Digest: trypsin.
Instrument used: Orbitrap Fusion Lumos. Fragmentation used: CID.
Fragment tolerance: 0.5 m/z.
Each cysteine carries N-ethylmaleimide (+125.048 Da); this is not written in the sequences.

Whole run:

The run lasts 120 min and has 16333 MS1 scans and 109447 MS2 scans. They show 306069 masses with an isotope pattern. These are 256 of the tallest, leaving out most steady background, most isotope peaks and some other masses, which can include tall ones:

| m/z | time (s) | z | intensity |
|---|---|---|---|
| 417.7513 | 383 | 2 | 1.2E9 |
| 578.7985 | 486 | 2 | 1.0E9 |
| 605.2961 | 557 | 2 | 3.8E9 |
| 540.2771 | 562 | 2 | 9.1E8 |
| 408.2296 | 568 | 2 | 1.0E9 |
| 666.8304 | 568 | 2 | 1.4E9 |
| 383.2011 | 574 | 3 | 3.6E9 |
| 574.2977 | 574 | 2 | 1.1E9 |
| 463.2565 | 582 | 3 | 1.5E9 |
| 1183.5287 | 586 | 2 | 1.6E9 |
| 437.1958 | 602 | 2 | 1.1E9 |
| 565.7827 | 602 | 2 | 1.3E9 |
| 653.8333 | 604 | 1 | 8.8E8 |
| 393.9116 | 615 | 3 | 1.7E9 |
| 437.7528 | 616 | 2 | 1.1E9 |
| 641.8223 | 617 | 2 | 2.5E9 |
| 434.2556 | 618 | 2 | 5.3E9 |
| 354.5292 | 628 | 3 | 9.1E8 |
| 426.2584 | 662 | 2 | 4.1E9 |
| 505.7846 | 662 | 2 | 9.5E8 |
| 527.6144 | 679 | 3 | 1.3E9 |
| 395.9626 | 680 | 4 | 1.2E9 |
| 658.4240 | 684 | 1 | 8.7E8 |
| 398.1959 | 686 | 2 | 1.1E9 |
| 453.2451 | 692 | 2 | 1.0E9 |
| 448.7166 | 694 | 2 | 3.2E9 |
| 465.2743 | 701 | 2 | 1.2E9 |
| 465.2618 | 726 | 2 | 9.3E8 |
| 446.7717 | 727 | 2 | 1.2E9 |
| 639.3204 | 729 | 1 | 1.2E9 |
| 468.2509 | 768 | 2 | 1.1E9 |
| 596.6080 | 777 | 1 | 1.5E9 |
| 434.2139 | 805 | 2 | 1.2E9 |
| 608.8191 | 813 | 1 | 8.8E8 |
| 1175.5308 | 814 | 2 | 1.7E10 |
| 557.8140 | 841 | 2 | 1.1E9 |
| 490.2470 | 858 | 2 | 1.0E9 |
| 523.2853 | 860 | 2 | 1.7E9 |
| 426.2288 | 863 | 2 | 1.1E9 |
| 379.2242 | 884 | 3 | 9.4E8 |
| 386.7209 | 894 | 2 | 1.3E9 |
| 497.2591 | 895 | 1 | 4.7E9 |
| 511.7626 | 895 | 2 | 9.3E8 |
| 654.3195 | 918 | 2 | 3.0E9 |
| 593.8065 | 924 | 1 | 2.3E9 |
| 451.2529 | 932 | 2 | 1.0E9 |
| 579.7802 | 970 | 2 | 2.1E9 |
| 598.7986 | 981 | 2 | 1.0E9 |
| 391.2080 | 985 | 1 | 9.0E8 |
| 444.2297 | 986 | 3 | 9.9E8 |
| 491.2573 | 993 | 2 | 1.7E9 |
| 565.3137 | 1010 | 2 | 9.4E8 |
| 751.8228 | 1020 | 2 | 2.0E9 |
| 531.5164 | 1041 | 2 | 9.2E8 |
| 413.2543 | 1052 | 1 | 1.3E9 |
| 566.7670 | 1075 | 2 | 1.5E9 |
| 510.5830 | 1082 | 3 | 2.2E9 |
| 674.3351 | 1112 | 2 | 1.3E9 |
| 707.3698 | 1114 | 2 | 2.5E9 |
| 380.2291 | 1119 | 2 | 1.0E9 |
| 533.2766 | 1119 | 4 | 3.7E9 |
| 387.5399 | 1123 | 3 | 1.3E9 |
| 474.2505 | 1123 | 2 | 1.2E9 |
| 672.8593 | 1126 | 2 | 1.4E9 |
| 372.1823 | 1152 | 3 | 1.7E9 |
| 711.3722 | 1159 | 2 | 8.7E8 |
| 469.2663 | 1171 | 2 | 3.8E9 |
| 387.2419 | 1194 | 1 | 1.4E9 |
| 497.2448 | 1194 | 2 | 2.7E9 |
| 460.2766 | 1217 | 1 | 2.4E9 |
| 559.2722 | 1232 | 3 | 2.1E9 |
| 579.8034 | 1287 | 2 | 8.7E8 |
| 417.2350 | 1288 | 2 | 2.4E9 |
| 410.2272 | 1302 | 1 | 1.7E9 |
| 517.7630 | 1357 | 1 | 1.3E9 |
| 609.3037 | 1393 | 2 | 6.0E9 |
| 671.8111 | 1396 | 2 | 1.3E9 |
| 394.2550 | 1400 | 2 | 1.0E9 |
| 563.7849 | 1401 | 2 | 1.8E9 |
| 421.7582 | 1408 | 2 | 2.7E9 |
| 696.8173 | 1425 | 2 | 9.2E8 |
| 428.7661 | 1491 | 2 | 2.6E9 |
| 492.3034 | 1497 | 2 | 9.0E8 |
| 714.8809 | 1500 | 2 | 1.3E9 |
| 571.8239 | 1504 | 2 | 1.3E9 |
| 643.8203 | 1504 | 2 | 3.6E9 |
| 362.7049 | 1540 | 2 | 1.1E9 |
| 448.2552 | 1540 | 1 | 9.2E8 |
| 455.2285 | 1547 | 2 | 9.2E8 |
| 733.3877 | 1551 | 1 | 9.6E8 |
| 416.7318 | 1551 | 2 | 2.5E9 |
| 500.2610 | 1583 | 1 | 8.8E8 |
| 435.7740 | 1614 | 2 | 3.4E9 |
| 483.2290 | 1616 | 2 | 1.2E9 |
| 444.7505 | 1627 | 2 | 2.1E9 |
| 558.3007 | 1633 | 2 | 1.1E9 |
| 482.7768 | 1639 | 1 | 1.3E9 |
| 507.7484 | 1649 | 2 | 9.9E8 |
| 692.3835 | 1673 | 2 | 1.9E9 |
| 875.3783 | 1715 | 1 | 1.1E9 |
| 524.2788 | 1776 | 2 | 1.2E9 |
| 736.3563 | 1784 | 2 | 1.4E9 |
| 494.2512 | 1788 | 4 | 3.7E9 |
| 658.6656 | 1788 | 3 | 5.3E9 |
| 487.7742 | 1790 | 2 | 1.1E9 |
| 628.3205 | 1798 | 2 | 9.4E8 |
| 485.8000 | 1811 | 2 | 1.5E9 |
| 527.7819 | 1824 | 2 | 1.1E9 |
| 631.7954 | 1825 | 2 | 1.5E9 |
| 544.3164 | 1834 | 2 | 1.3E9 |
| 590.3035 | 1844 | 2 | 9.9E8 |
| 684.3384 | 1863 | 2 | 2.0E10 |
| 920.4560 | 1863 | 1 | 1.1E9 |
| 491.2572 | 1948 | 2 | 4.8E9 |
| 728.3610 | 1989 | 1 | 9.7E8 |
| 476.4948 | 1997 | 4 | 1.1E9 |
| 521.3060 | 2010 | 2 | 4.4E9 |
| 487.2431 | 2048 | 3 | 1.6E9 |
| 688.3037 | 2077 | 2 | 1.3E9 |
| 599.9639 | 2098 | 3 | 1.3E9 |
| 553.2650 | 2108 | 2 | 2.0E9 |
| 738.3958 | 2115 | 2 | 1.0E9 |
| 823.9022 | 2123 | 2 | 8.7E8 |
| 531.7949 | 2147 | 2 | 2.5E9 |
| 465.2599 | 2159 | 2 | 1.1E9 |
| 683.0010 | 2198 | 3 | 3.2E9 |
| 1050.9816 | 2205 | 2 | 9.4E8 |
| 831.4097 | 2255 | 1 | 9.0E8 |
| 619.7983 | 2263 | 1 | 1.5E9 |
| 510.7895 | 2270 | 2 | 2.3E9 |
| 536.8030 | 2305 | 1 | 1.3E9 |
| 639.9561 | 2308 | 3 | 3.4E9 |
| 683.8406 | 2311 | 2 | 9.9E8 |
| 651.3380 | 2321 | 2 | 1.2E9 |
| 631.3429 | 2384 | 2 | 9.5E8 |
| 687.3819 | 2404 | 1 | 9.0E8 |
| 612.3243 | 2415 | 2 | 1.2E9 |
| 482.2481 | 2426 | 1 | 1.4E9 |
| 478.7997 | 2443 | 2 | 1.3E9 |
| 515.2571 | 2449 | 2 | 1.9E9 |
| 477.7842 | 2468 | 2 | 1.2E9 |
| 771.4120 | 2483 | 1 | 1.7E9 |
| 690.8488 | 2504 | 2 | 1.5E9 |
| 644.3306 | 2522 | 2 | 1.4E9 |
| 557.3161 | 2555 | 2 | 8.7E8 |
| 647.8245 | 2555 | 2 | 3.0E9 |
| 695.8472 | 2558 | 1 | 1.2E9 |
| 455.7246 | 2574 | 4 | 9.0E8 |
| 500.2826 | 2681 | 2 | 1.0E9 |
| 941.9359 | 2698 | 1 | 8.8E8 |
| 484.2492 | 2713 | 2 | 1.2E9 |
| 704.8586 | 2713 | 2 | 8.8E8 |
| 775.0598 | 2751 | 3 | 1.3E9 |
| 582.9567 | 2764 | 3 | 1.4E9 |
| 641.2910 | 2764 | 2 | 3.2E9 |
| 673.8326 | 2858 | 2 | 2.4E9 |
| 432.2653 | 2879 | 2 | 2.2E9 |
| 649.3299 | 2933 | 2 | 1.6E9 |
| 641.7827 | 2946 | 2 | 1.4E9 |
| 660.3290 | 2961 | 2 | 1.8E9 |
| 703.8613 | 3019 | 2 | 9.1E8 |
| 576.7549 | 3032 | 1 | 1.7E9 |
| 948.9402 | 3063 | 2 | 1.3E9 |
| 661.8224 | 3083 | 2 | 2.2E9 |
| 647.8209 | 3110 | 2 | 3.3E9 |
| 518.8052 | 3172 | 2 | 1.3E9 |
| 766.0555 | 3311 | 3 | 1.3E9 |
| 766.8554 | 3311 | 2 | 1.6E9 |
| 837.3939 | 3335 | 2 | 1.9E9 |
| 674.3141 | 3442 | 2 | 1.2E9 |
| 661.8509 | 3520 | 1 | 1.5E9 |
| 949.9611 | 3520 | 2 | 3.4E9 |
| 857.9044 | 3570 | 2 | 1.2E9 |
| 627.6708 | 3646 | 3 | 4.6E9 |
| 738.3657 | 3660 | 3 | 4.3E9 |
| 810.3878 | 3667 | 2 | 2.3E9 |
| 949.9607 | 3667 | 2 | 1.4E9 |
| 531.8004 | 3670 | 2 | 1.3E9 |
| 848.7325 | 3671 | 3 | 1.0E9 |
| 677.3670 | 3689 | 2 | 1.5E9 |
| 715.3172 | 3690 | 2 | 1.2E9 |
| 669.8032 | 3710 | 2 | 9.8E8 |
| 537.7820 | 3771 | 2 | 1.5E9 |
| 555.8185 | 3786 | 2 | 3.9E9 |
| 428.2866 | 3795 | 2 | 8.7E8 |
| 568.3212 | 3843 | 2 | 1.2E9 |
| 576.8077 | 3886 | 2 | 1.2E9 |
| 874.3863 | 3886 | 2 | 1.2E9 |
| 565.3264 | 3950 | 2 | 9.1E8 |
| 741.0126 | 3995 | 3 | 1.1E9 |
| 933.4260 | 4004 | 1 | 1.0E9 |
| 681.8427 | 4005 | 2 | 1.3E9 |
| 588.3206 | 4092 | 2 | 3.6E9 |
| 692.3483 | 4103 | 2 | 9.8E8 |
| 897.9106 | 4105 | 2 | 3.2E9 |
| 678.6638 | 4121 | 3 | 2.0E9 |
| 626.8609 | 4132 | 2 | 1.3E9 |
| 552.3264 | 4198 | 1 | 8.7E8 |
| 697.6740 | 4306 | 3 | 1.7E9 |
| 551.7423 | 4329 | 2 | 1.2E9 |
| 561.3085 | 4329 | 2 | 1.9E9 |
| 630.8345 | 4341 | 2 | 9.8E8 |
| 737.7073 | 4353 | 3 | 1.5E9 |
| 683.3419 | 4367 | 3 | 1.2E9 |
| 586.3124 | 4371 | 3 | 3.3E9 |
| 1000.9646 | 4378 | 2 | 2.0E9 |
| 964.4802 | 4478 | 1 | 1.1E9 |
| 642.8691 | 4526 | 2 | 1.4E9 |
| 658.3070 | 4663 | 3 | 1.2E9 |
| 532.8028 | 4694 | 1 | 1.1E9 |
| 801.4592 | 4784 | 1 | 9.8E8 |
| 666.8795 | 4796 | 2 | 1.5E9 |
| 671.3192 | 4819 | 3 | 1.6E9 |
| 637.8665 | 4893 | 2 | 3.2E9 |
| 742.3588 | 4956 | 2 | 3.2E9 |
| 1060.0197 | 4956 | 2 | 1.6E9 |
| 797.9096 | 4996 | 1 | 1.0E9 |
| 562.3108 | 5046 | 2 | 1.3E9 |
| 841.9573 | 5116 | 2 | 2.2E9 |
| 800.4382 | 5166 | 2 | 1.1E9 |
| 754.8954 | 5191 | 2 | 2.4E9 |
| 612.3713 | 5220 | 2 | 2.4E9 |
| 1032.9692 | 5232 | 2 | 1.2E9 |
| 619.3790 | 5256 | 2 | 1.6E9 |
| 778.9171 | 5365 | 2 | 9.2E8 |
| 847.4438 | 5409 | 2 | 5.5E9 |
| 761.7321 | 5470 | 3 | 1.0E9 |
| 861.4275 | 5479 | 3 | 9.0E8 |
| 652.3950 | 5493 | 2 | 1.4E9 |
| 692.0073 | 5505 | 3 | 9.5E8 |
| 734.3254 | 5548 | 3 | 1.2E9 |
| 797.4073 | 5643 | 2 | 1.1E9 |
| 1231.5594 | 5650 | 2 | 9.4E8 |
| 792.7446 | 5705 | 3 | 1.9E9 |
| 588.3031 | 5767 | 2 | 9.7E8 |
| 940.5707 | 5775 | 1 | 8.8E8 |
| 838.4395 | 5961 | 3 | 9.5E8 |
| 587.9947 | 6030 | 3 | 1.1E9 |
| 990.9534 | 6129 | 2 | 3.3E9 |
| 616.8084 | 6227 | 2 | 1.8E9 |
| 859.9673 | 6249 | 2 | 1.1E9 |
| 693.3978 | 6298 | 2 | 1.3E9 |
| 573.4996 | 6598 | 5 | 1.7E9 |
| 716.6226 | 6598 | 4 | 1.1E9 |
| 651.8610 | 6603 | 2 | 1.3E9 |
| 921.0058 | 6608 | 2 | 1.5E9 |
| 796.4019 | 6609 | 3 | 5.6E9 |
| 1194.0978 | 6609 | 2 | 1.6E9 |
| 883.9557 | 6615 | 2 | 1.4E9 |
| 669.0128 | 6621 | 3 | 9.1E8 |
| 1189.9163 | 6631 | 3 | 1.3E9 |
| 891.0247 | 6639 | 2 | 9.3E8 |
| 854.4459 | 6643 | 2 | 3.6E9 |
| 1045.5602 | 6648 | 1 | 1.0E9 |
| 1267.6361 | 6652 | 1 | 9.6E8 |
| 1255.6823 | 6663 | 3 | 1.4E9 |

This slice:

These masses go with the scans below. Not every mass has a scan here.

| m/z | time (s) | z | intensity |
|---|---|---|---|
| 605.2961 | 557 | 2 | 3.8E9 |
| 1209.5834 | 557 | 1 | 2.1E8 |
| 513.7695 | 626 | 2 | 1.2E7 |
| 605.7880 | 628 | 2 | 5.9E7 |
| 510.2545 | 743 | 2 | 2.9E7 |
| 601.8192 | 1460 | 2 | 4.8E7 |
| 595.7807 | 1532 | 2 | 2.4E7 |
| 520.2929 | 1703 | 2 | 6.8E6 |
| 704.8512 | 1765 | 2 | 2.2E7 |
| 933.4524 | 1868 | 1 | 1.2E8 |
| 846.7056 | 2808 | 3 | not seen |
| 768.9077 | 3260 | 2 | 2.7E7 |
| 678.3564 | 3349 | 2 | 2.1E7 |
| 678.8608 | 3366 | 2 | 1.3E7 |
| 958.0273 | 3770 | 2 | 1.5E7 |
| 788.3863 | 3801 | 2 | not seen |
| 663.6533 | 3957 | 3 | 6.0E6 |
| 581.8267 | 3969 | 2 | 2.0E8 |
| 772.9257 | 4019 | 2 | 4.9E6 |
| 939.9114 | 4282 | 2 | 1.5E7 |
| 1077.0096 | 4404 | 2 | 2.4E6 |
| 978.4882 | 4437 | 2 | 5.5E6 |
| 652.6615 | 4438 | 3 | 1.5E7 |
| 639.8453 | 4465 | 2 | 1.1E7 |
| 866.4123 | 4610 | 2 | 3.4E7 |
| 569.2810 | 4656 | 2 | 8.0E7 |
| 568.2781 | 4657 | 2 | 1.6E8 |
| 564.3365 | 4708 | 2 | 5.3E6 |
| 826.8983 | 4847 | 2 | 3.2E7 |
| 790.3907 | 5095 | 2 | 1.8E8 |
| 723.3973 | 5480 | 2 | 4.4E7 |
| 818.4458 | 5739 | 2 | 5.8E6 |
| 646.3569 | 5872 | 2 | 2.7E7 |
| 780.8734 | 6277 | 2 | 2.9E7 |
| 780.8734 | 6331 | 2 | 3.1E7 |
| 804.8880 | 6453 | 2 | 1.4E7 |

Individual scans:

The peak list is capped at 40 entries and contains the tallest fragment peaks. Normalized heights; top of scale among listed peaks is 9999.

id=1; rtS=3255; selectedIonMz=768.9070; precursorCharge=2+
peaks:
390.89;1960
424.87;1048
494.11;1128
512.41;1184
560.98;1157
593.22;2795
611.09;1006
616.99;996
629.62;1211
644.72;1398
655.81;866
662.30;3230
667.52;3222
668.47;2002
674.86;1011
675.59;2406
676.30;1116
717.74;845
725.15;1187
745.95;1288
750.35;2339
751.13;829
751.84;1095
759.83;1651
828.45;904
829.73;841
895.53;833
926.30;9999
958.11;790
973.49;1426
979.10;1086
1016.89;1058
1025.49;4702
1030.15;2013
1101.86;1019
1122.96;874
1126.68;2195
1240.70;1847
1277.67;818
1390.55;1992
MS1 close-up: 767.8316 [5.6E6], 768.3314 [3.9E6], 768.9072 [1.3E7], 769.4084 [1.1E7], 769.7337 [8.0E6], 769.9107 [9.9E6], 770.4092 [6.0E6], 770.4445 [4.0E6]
ID: PAQNTVYTTGIMLK (prob. 0.99)
Peak labels: b5-18 494.11, b5 512.41, b6-18 593.22, b6 611.09, y6 662.30, precursor-18^2 759.83, y8 926.30, b9-18 958.11, y9 1025.49, y10 1126.68, y11 1240.70, b12 1277.67, b13 1390.55

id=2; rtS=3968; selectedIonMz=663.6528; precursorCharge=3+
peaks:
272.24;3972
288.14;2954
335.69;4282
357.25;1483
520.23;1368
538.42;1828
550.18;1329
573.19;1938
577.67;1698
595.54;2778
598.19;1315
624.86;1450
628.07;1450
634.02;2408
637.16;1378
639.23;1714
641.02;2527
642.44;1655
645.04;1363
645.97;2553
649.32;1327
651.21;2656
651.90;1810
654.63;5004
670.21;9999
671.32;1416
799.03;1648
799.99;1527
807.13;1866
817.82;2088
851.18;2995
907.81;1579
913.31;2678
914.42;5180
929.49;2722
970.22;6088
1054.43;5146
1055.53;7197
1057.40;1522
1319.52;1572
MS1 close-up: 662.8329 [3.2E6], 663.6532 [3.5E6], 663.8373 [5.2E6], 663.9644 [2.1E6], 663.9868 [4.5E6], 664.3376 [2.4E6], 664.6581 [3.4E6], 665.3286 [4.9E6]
ID: EAWRQEFGADEPGLDIR (prob. 0.99)
Peak labels: b4^2 272.24, y2 288.14, y6^2 335.69, b9^2 538.42, y5 573.19, y11^2 or b10^2 595.54, y6 670.21, b15^2 851.18, b16^2 907.81, y8 914.42, b9-18 1057.40, b11 1319.52

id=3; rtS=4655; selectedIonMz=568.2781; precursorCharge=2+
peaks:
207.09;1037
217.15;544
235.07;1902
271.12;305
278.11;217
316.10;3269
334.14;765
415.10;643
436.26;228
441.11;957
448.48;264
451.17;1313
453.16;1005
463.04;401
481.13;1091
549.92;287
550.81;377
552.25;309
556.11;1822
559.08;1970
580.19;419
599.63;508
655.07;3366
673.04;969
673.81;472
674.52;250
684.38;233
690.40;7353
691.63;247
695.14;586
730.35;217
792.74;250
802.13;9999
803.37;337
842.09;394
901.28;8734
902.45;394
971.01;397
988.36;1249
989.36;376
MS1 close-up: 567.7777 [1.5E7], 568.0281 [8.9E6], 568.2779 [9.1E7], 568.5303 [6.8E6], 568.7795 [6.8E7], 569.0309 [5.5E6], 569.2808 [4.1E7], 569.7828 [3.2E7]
ID: FSVFVDYMK (prob. 0.99)
Peak labels: a2 207.09, b2-18 217.15, b2 235.07, y2 278.11, b3-18 316.10, b3 334.14, y3 441.11, y7^2 451.17, a4 453.16, b4-18 463.04, b4 481.13, a5 552.25, y4 556.11, precursor-18^2 559.08, b5 580.19, y5 655.07, b6 695.14, y6 802.13, y7 901.28, y7 iso1 902.45, y8 988.36

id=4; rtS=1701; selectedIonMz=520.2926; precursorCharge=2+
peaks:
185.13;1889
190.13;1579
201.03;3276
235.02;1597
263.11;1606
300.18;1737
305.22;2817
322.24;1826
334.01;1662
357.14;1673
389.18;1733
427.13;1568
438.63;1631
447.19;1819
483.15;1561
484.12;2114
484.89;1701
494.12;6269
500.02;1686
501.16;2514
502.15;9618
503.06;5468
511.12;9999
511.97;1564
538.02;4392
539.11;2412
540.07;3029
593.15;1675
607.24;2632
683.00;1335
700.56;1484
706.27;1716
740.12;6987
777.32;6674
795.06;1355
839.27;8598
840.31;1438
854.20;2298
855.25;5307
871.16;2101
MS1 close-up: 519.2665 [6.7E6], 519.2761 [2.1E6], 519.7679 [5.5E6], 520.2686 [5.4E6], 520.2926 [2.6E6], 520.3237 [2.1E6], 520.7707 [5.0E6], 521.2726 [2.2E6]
ID: MMAVLHPIK (prob. 0.90)
Peak labels: a2 235.02, b2 263.11, b3 334.01, y3 357.14, y7^2 389.18, y4 494.12, precursor-18^2 511.12, y5 607.24, b6 683.00, y6 706.27, y7 777.32

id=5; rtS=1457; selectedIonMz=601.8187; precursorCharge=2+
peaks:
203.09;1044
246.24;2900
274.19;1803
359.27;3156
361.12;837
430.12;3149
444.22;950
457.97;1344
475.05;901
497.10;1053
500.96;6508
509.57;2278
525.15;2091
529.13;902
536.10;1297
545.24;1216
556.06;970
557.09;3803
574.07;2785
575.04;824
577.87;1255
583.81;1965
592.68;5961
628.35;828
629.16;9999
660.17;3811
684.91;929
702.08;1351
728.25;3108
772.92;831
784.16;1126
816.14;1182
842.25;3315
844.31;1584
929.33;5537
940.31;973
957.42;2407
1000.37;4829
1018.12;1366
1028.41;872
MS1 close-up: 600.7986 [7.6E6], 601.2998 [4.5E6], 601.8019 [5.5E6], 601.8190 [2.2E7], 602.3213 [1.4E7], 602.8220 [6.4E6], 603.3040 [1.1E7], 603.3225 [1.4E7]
ID: MAASNVQAAIAR (prob. 0.99)
Peak labels: b2 203.09, b3 274.19, y3 359.27, b4 361.12, y4 430.12, b5-17 457.97, b5 475.05, y5 or y10^2 500.96, y11^2 536.10, b6-18 556.06, b6-17 557.09, b6 574.07, b6 iso1 575.04, precursor-18^2 592.68, y6 629.16, b7 702.08, y7 728.25, y8 842.25, b9 844.31, y9 929.33, b10-17 940.31, b10 957.42, y10 1000.37, b11 1028.41

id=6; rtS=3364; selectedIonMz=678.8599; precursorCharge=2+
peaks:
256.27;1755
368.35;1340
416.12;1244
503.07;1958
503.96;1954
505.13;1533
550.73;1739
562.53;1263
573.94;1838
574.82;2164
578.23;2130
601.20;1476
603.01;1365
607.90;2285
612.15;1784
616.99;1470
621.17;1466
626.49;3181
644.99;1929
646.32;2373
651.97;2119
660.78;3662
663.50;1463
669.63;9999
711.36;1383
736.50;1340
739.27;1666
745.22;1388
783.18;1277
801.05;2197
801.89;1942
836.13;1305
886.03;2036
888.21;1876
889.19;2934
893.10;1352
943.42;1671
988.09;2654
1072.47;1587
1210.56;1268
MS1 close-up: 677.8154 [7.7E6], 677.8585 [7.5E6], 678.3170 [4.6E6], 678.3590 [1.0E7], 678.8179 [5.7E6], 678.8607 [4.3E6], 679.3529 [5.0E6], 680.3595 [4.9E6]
ID: IAAIVSGVANGCR isolated at M+1 (prob. 0.98)
Peak labels: y10^2 550.73, y4 573.94, b7 612.15, y5 644.99, precursor-18^2 669.63, b8 711.36, y7 801.05, y8 888.21

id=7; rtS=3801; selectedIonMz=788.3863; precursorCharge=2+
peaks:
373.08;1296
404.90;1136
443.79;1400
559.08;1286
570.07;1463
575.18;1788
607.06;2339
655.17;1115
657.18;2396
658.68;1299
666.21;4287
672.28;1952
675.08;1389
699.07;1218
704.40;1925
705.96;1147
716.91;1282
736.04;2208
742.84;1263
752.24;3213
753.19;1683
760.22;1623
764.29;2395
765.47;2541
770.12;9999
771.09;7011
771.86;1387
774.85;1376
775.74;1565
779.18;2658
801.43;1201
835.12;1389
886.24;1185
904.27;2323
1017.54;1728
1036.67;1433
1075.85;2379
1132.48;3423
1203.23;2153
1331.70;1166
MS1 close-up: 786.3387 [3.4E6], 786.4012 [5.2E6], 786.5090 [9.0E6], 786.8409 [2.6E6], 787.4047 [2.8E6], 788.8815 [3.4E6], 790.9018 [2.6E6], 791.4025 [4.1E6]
ID: MLQADIEAEEDAIK (prob. 0.90)
Peak labels: b3 373.08, b5 559.08, y5 575.18, b6-17 655.17, y12^2 666.21, b6 672.28, y6 704.40, precursor-18^2 779.18, b7 801.43, y8 904.27, y9 1017.54, y10 1132.48, y12 1331.70

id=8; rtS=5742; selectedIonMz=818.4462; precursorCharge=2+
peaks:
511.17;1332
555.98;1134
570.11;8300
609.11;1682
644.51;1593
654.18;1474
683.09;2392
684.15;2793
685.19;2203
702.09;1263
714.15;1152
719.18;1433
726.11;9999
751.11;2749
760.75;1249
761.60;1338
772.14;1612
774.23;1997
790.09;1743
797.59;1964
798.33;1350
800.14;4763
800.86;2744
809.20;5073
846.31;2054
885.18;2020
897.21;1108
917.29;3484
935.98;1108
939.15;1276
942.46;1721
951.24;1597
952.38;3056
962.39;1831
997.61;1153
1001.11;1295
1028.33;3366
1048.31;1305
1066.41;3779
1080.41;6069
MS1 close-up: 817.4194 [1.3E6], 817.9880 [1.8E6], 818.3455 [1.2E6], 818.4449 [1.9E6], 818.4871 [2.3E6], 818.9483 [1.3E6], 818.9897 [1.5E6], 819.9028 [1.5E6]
ID: QVSAGIYAYLPLANR (prob. 0.90)
Peak labels: b6 555.98, y5 570.11, y6 683.09, b7-17 702.09, b7 719.18, b8-18 772.14, b8 790.09, precursor-18^2 809.20, y7 846.31, y8 917.29, b10-18 1048.31, b10 1066.41, y9 1080.41

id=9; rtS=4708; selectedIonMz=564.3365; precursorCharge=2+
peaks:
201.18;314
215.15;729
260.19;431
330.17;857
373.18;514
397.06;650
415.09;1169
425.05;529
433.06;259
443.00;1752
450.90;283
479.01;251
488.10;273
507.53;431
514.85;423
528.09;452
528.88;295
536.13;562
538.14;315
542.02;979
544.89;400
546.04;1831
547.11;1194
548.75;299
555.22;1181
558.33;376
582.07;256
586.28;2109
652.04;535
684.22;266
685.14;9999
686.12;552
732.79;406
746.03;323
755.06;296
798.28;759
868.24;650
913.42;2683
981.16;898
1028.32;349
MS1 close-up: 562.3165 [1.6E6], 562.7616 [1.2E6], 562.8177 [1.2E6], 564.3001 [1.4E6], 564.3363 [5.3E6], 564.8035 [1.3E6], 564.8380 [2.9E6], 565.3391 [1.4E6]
ID: VDDIVNVIIK (prob. 0.99)
Peak labels: y2 260.19, b3 330.17, y3 373.18, a4 415.09, b4-18 425.05, b4 443.00, y9^2 514.85, b5 542.02, precursor-18^2 555.22, y5 586.28, y6 685.14, y6 iso1 686.12, b7 755.06, y7 798.28, b8 868.24, y8 913.42, b9 981.16, y9 1028.32

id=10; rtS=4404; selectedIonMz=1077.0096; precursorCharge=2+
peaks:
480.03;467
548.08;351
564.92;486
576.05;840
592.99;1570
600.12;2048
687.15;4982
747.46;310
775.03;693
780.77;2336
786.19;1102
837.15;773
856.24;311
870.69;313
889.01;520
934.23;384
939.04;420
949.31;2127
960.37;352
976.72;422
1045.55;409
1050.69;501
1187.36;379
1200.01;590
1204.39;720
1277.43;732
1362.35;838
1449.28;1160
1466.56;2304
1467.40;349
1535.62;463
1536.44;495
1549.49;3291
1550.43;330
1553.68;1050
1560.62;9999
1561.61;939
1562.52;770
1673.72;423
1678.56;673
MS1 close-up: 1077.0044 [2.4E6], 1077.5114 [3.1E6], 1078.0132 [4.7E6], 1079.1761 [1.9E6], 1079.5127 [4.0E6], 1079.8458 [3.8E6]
ID: SDNYLPGENDVYVSPSQIR (prob. 0.90)
Peak labels: b4 480.03, a5 564.92, b5-17 576.05, b5 592.99, y5 600.12, y6 687.15, y14^2 780.77, y7 786.19, y15^2 837.15, y8 949.31, b11-17 1187.36, b11 1204.39, y11 1277.43, b13-17 1449.28, b13 1466.56, b13 iso1 1467.40, b14-18 1535.62, b14-17 1536.44, b14 1553.68, y14 1560.62, y14 iso1 1561.61, y15 1673.72

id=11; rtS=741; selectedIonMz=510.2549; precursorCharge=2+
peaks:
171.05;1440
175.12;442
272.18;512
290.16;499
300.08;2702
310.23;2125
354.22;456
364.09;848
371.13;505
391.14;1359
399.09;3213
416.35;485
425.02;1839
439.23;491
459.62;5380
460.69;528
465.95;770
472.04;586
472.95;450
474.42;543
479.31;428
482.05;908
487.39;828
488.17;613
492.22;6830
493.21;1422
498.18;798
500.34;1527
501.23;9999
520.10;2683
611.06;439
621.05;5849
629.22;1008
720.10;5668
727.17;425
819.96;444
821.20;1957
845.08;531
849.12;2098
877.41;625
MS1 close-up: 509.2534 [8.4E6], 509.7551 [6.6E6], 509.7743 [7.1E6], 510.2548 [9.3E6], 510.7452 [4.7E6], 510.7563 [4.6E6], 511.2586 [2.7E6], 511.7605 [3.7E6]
ID: not identified

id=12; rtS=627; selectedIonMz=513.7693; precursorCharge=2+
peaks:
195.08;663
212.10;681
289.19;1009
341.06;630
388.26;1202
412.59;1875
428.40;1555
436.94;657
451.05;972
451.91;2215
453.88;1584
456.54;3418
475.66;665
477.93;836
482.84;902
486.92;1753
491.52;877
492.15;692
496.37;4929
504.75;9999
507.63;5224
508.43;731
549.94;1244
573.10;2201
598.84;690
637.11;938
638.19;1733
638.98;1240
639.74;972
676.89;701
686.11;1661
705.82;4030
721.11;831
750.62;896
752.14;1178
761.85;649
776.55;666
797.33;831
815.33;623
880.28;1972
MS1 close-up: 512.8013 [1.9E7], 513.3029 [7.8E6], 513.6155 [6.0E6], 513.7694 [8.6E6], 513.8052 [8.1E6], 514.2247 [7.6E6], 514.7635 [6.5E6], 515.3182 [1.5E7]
ID: NPEINAVNR (prob. 0.99)
Peak labels: b2-17 195.08, b2 212.10, y2 289.19, b3 341.06, y3 388.26, b4-17 436.94, b4 453.88, y8^2 456.54, precursor-18^2 504.75, b5-18 549.94, y5 573.10, y6 686.11, b7-17 721.11, y7-18 797.33, y7 815.33

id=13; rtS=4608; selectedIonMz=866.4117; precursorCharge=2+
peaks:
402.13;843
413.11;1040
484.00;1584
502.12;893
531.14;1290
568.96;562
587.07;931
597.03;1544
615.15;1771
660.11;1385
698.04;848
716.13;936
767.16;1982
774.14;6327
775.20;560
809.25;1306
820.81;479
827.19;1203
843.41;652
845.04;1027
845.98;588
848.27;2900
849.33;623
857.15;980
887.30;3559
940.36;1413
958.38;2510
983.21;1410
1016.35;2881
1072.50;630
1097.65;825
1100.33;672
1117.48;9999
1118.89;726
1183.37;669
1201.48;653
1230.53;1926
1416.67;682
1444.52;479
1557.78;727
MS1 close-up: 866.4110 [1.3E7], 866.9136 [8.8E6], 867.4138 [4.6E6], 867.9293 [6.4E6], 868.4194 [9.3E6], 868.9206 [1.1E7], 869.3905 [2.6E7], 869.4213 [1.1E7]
ID: EWDAITEINEENIR (prob. 0.99)
Peak labels: y3 402.13, b3-18 413.11, b4-18 484.00, b4 502.12, y4 531.14, a5 587.07, b5-18 597.03, b5 615.15, y5 660.11, b6-18 698.04, b6 716.13, y6 774.14, y6 iso1 775.20, b7-18 827.19, b7 845.04, b7 iso1 845.98, precursor-18^2 857.15, y7 887.30, b8-18 940.36, b8 958.38, y8 1016.35, b9 1072.50, y9-17 1100.33, y9 1117.48, b10-18 1183.37, b10 1201.48, y10 1230.53, y12 1416.67, b12 1444.52, b13 1557.78

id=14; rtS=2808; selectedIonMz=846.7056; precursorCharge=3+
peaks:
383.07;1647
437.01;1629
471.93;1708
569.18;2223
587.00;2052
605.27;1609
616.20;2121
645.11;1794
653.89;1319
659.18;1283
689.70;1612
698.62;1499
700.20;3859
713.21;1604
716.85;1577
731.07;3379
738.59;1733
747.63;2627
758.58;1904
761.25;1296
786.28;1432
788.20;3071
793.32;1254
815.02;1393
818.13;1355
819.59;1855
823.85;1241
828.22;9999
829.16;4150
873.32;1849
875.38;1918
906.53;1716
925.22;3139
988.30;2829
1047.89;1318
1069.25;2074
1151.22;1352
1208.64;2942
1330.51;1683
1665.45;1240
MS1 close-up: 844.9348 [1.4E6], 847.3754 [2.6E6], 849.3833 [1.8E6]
ID: REDEEESLNEVGYDDIGGCRK (prob. 0.99)
Peak labels: b3-18 383.07, y10^2 605.27, b10^2 616.20, y5 645.11, b5 659.18, b6 788.20, y7 873.32, b7 875.38, y8 or b8 988.30, y18^2 1069.25, y9 1151.22, y10 1208.64, b11 1330.51, b14 1665.45

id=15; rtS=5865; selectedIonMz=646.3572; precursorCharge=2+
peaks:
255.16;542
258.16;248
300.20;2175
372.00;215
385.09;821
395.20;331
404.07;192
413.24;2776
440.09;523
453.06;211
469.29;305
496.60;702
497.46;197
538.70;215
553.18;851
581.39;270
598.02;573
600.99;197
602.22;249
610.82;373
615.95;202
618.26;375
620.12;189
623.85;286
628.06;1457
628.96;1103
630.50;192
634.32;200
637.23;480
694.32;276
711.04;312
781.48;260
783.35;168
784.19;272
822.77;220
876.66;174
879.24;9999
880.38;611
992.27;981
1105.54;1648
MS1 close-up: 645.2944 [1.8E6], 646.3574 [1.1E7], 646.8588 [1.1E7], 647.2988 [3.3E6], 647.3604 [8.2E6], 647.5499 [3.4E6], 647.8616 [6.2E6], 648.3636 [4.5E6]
ID: SVLLPALEFM[Oxidation]R (prob. 0.99)
Peak labels: b3 300.20, a4 385.09, b4-18 395.20, b4 413.24, y7^2 440.09, y3 469.29, y8^2 496.60, y9^2 553.18, b6 581.39, y4 598.02, precursor-18^2 637.23, y7 879.24, y7 iso1 880.38, y8 992.27, y9 1105.54

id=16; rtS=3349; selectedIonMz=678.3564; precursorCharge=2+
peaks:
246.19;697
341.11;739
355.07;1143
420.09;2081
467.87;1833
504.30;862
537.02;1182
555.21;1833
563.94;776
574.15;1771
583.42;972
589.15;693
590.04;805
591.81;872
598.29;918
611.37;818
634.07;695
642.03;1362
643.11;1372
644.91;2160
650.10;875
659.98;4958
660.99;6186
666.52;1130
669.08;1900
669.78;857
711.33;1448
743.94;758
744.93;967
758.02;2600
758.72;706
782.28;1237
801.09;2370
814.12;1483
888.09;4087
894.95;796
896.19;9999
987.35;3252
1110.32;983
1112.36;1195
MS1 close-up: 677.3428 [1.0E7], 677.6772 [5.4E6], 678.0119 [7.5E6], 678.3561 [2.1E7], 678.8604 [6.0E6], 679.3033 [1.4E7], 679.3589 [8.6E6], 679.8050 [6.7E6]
ID: IAAIVSGVANGCR (prob. 0.99)
Peak labels: a4 341.11, b5 467.87, b6-18 537.02, b6 555.21, y4 574.15, y5 644.91, precursor-18^2 669.08, b8 711.33, y6 743.94, b9 782.28, y7 801.09, y8 888.09, b10 896.19, y9 987.35

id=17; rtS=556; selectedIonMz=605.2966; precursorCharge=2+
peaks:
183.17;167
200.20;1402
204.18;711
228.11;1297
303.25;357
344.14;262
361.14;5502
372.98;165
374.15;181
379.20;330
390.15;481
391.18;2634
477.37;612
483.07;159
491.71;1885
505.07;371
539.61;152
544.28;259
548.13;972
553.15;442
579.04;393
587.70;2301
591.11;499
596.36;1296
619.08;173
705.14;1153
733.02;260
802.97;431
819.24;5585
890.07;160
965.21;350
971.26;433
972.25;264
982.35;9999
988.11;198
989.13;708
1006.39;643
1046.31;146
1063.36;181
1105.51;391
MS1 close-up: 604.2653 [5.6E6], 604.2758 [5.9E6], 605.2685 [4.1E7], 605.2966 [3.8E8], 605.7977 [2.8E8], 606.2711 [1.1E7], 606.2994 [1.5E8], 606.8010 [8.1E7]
ID: NLYNNNSSVGK (prob. 0.99)
Peak labels: a2 200.20, y2 204.18, b2 228.11, y3 303.25, y7-18^2 344.14, b3-17 374.15, y4 390.15, b3 391.18, y9^2 491.71, b4 505.07, y10^2 548.13, precursor-18^2 596.36, y7 705.14, b6 733.02, y8 819.24, y9-17 965.21, y9 982.35, b9 1006.39, b10 1063.36

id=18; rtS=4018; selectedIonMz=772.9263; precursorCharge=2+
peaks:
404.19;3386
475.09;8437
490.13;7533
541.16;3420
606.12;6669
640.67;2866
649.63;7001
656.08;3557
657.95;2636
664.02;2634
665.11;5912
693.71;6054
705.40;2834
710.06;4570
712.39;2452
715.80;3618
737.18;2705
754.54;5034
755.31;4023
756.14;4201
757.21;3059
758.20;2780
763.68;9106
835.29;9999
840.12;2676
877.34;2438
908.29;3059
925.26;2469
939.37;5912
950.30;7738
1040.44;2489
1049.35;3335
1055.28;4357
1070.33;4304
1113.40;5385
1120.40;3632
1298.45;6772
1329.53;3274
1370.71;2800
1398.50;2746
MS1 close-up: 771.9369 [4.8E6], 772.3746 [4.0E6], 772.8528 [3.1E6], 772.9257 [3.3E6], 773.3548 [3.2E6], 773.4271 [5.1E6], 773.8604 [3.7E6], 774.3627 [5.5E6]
ID: ILVVAATDGVMAQTR (prob. 0.99)
Peak labels: y3 404.19, y4 475.09, y9^2 490.13, y5 606.12, y6 705.40, precursor-18^2 763.68, y8 877.34, b10 939.37, y10 1049.35, b11 1070.33, y11 1120.40, b14 1370.71

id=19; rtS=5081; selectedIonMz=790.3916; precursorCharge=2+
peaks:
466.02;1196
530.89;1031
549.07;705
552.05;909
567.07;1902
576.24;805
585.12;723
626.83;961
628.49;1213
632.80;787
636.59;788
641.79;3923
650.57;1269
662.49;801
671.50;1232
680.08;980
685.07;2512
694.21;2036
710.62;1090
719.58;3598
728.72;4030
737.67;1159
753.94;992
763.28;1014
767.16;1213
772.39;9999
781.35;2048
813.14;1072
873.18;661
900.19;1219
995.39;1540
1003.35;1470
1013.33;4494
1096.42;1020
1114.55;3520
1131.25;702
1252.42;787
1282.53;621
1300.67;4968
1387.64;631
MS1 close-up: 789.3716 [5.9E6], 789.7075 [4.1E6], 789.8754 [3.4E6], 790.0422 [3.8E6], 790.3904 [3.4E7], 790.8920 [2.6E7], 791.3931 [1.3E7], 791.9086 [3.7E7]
ID: ISLHTFNSLTWSSS (prob. 0.99)
Peak labels: y4 466.02, y5-18 549.07, b5 552.05, y5 567.07, y6 680.08, b12^2 694.21, b13^2 737.67, y7 767.16, precursor-18^2 781.35, b7 813.14, b8 900.19, b9-18 995.39, b9 1013.33, b10-18 1096.42, b10 1114.55, b11-18 1282.53, b11 1300.67, b12 1387.64

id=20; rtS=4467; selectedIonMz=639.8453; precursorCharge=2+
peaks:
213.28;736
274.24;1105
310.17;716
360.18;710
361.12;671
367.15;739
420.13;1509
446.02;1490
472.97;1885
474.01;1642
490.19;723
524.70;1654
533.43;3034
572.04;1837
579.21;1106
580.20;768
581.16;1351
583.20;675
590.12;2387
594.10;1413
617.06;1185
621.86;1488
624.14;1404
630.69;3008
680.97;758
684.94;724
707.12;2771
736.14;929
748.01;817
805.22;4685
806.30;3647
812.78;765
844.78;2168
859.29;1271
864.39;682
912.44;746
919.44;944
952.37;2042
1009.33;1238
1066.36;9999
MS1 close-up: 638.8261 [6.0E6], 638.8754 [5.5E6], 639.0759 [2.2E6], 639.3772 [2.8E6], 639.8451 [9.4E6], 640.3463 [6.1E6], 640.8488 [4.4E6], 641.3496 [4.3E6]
ID: VLGGFGTNLSWK (prob. 0.99)
Peak labels: y3 420.13, y10-18^2 524.70, y10^2 533.43, y11-18^2 581.16, y11^2 590.12, precursor-18^2 630.69, y7 805.22, b9 859.29, y8 952.37, y9 1009.33, y10 1066.36

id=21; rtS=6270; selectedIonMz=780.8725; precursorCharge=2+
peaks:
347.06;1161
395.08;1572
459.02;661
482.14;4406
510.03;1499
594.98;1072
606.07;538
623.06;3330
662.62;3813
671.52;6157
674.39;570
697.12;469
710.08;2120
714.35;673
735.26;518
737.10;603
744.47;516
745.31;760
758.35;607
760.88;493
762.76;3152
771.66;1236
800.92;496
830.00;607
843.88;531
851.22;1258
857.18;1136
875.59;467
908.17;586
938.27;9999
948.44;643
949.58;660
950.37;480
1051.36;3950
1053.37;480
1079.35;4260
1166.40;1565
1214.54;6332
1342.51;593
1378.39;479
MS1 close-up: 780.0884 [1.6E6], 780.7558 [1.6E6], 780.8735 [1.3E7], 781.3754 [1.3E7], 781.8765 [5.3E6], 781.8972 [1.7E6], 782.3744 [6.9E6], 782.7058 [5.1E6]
ID: AFQYLCDLSTFK (prob. 0.99)
Peak labels: b3 347.06, y3 395.08, y4 482.14, b4 510.03, b5-17 606.07, b5 623.06, y10^2 671.52, y6 710.08, y11^2 745.31, precursor-18^2 771.66, b6 851.22, y7 938.27, y8 1051.36, b8 1079.35, b9 1166.40, y9 1214.54, y10 1342.51

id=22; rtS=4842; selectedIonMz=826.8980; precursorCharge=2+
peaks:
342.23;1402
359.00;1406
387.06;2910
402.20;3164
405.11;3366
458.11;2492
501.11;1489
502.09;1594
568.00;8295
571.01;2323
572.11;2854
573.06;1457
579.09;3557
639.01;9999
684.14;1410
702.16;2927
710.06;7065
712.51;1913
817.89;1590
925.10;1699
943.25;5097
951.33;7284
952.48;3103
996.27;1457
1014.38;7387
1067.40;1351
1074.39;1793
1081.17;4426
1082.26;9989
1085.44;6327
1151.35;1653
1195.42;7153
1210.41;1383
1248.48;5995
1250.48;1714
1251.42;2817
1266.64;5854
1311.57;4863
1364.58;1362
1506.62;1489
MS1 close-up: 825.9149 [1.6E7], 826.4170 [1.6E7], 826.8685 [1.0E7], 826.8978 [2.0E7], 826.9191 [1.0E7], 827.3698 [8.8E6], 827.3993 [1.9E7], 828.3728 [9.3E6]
ID: DLLTEEELAAYEEK (prob. 0.99)
Peak labels: b3 342.23, y3-18 387.06, y3 405.11, y4 568.00, b5 572.11, y5 639.01, b6-17 684.14, y6 710.06, precursor-18^2 817.89, b8 943.25, b9-18 996.27, b9 1014.38, b10-18 1067.40, y9 1081.17, b10 1085.44, y10 1210.41, b11 1248.48, y11 1311.57, b13 1506.62

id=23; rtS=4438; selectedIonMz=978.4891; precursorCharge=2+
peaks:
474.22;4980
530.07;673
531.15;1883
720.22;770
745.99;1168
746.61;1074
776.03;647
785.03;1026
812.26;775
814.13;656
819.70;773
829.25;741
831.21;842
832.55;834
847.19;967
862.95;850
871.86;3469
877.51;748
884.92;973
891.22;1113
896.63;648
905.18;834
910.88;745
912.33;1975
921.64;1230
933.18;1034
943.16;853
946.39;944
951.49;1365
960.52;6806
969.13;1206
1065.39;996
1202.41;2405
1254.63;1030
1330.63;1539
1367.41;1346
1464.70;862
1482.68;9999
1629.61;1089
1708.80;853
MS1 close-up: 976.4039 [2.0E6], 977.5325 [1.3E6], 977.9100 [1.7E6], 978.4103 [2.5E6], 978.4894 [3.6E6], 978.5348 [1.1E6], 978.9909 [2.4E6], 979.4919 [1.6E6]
ID: NVLGLEGAHSFELDPETK (prob. 0.99)
Peak labels: y4 474.22, y7-17 814.13, y7 831.21, y16-18^2 862.95, y16^2 871.86, b9 891.22, y17-18^2 912.33, y17^2 921.64, b10-18 960.52, y9 1065.39, y10 1202.41, b12 1254.63, y12 1330.63, b13 1367.41, b14-18 1464.70, b14 1482.68, y15 1629.61, b16 1708.80

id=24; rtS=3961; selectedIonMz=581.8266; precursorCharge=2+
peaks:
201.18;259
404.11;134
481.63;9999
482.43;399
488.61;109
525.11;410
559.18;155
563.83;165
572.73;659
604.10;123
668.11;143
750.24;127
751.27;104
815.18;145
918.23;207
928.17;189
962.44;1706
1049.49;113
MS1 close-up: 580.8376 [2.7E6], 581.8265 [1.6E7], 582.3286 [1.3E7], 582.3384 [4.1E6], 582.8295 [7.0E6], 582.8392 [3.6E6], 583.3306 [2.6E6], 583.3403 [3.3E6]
ID: ISPNFSISLGK (prob. 0.99)
Peak labels: b2 201.18, y4 404.11, y9^2 481.63, y10^2 525.11, b5 559.18, precursor-18^2 572.73, y9 962.44

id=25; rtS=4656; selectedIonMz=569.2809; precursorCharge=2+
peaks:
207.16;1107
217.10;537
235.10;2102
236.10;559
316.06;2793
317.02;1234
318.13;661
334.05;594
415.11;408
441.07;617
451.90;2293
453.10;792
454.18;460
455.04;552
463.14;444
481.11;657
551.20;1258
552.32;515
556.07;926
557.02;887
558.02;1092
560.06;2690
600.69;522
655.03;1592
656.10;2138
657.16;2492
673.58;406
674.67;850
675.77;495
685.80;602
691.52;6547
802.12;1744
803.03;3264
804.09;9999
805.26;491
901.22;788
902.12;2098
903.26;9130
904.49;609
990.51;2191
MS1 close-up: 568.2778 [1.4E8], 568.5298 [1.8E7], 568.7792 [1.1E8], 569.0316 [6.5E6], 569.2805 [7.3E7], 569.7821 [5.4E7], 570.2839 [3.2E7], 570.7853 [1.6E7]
ID: FSVFVDYMK isolated at M+2 (prob. 0.99)
Peak labels: a2 207.16, b2-18 217.10, b2 235.10, b3-18 316.06, b3 334.05, y3 441.07, b4-18 463.14, b4 481.11, y4 556.07, precursor-17^2 560.06, y5 655.03, y6 802.12, y7 901.22

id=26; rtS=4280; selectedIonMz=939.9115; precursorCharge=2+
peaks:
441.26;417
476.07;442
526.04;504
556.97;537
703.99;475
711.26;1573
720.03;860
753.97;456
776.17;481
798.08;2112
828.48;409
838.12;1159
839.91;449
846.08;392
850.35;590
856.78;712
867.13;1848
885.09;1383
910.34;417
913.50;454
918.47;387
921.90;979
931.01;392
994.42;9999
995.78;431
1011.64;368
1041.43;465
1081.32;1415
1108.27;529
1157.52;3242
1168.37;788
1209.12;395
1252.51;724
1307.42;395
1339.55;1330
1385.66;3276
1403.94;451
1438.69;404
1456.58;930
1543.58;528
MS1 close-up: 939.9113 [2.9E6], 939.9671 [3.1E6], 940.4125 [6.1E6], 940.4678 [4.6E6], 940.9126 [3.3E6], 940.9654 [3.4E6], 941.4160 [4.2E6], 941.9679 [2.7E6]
ID: MGFSACYPVSGQTYSR (prob. 0.99)
Peak labels: b5-18 476.07, y4 526.04, y6 711.26, y12-18^2 720.03, b7-18 867.13, b7 885.09, precursor-18^2 931.01, y9 994.42, b9 1081.32, y10 1157.52, b10 1168.37, y11 1385.66, y12-18 1438.69, y12 1456.58, y13 1543.58

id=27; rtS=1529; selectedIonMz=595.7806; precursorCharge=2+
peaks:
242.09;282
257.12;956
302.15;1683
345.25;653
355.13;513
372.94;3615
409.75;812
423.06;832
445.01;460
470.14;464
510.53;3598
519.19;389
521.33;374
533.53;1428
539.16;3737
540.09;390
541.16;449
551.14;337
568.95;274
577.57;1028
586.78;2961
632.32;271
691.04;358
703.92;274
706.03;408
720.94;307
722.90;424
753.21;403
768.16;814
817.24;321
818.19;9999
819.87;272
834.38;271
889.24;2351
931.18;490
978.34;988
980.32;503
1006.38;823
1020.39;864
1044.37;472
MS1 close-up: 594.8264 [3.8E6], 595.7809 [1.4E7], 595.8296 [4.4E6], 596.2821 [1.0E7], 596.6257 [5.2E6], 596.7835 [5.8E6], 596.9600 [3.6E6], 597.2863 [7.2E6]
ID: GIMAPAENEMK (prob. 0.99)
Peak labels: b3 302.15, a4 345.25, b4-18 355.13, b4 372.94, y7^2 409.75, y8^2 445.01, b5 470.14, y9^2 510.53, y4 521.33, b6 541.16, precursor-18^2 586.78, y5-18 632.32, y7 818.19, y8 889.24, y9 1020.39, b10 1044.37

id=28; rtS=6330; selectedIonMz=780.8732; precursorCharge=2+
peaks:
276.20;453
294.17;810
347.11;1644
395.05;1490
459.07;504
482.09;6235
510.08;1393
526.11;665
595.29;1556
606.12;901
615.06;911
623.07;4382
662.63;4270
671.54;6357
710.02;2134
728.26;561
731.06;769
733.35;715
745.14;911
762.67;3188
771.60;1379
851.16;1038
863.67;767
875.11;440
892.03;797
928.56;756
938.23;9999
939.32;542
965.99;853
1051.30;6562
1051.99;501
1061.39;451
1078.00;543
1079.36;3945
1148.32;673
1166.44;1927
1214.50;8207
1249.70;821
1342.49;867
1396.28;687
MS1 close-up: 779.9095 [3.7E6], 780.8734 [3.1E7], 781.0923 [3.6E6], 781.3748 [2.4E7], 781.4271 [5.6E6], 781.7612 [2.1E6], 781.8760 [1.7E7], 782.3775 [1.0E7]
The same precursor as scan 21. The peaks in common include scan 21's y4, y6, y7, y8, y9, y10, y10^2 and y11^2.
ID: AFQYLCDLSTFK (prob. 0.99)
Peak labels: y2-18 276.20, y2 294.17, b3 347.11, y3 395.05, y4 482.09, b4 510.08, y8^2 526.11, y5 595.29, b5-17 606.12, b5 623.07, y10-18^2 662.63, y10^2 671.54, y6 710.02, y11^2 745.14, precursor-18^2 771.60, b6 851.16, y7 938.23, y7 iso1 939.32, b7 965.99, y8 1051.30, b8-18 1061.39, b8 1079.36, b9-18 1148.32, b9 1166.44, y9 1214.50, y10 1342.49, b11-18 1396.28

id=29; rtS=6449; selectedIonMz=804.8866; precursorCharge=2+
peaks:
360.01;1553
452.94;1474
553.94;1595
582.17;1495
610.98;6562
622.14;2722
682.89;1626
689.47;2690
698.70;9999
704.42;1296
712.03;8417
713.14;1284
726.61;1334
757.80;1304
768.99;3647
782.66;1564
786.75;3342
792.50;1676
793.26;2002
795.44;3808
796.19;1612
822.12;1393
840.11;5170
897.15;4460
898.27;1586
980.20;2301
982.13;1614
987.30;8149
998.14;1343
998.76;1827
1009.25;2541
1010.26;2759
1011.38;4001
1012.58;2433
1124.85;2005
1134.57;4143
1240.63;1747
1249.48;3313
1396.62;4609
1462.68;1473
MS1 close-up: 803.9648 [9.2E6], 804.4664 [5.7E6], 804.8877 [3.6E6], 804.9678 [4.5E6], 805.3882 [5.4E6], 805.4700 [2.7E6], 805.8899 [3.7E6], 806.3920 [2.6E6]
ID: VLFDFFQTGTYDR (prob. 0.99)
Peak labels: b3 360.01, y3 452.94, y4 553.94, y5 610.98, b5 622.14, y11^2 698.70, y6 712.03, y6 iso1 713.14, b6 768.99, precursor-18^2 795.44, y7-18 822.12, y7 840.11, b7 897.15, b7 iso1 898.27, b8-18 980.20, y8 987.30, b8 998.14, y9 1134.57, y10 1249.48, y11 1396.62

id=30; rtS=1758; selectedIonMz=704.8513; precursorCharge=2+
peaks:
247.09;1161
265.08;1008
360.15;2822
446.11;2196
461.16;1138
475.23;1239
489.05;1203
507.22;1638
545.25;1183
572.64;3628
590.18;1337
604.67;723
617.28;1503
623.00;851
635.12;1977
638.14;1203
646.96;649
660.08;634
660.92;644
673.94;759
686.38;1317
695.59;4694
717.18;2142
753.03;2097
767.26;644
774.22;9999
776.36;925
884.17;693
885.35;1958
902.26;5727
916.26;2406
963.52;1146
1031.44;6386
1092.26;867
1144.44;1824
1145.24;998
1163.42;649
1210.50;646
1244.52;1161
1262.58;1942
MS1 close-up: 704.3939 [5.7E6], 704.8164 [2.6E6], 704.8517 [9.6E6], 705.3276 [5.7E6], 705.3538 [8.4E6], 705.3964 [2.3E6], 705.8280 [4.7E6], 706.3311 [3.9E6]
ID: YTIEQGGDVEAVK (prob. 0.99)
Peak labels: b2-18 247.09, b2 265.08, b3-18 360.15, y4 446.11, b4-18 489.05, b4 507.22, y5 545.25, y11^2 572.64, b5-18 617.28, b5 635.12, y6 660.08, b6-18 673.94, precursor-18^2 695.59, y7 717.18, y8 774.22, y9-18 884.17, y9-17 885.35, y9 902.26, b9 963.52, y10 1031.44, b10 1092.26, y11 1144.44, y11 iso1 1145.24, b11 1163.42, b12-18 1244.52, b12 1262.58

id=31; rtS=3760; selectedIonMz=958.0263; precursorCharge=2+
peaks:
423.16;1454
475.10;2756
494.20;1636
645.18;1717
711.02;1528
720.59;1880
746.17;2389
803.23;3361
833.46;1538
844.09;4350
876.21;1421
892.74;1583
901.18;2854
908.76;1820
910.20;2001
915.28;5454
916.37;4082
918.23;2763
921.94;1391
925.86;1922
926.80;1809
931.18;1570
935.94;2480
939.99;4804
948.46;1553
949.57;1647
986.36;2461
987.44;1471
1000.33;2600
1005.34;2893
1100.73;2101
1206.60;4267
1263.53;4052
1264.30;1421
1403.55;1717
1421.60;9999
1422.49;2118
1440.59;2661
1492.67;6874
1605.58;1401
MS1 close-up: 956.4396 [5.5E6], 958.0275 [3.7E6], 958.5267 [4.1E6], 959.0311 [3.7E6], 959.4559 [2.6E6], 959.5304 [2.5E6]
ID: IPVIAGTGSNSTATAVQLSK (prob. 0.99)
Peak labels: b4 423.16, y4 475.10, b5 494.20, y6 645.18, y7 746.17, y17^2 803.23, y19^2 or y9-17 901.18, b10 910.20, y9 918.23, y10 1005.34, y12 1206.60, y13 1263.53, y15-18 1403.55, y15 1421.60, y15 iso1 1422.49, b16 1440.59, y16 1492.67, y17 1605.58

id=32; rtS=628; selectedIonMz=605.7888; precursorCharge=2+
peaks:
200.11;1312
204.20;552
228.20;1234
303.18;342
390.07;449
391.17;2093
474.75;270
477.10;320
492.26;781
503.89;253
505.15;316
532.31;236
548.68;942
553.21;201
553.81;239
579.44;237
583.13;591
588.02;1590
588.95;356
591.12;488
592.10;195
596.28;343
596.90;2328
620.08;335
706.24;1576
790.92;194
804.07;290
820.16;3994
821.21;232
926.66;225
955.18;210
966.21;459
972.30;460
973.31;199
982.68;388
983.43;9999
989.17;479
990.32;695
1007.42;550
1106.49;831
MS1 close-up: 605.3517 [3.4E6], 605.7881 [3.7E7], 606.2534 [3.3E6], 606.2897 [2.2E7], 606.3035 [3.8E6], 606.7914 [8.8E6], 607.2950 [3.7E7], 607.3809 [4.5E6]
Compared with scan 17, this peptide measures about 0.98 Da heavier. The peaks in common include that scan's b2, b3, b4, y2, y3 and y4.
ID: NLYNN[Deamidated]NSSVGK (prob. 0.90); else NLYNNN[Deamidated]SSVGK (prob. 0.05)
The fragments leave the site open.
Peak labels, taking the likeliest candidate: a2 200.11, y2 204.20, b2 228.20, y3 303.18, y4 390.07, b3 391.17, y9^2 492.26, b4 505.15, y10^2 548.68, y6 591.12, y6 iso1 592.10, precursor-18^2 596.90, b5 620.08, y7 706.24, y8 820.16, y9 983.43, b9-17 990.32, b9 1007.42

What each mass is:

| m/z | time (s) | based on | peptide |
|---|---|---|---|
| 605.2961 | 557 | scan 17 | NLYNNNSSVGK |
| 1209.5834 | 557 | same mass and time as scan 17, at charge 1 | NLYNNNSSVGK |
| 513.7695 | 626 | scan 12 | NPEINAVNR |
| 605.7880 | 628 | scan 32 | NLYNN[Deamidated]NSSVGK (site uncertain) |
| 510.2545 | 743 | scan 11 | no label |
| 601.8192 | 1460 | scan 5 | MAASNVQAAIAR |
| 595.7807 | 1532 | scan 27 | GIMAPAENEMK |
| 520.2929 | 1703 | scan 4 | MMAVLHPIK |
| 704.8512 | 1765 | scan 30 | YTIEQGGDVEAVK |
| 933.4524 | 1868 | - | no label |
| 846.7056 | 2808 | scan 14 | REDEEESLNEVGYDDIGGCRK |
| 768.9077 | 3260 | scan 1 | PAQNTVYTTGIMLK |
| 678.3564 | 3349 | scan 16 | IAAIVSGVANGCR |
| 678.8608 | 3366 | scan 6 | IAAIVSGVANGCR isolated at M+1 |
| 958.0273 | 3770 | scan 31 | IPVIAGTGSNSTATAVQLSK |
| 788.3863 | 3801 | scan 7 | MLQADIEAEEDAIK |
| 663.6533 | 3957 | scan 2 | EAWRQEFGADEPGLDIR |
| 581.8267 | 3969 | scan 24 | ISPNFSISLGK |
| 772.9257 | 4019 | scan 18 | ILVVAATDGVMAQTR |
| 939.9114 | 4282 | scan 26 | MGFSACYPVSGQTYSR |
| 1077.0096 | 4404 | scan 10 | SDNYLPGENDVYVSPSQIR |
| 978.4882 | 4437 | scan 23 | NVLGLEGAHSFELDPETK |
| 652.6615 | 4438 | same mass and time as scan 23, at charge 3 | NVLGLEGAHSFELDPETK |
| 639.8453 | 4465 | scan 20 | VLGGFGTNLSWK |
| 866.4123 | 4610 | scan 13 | EWDAITEINEENIR |
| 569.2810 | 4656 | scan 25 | FSVFVDYMK isolated at M+2 |
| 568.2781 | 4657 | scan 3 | FSVFVDYMK |
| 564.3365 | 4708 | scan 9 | VDDIVNVIIK |
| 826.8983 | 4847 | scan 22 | DLLTEEELAAYEEK |
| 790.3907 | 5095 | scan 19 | ISLHTFNSLTWSSS |
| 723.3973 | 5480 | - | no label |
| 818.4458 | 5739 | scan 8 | QVSAGIYAYLPLANR |
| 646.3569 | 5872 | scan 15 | SVLLPALEFM[Oxidation]R |
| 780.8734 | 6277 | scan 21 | AFQYLCDLSTFK |
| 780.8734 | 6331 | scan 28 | AFQYLCDLSTFK |
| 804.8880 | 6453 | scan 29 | VLFDFFQTGTYDR |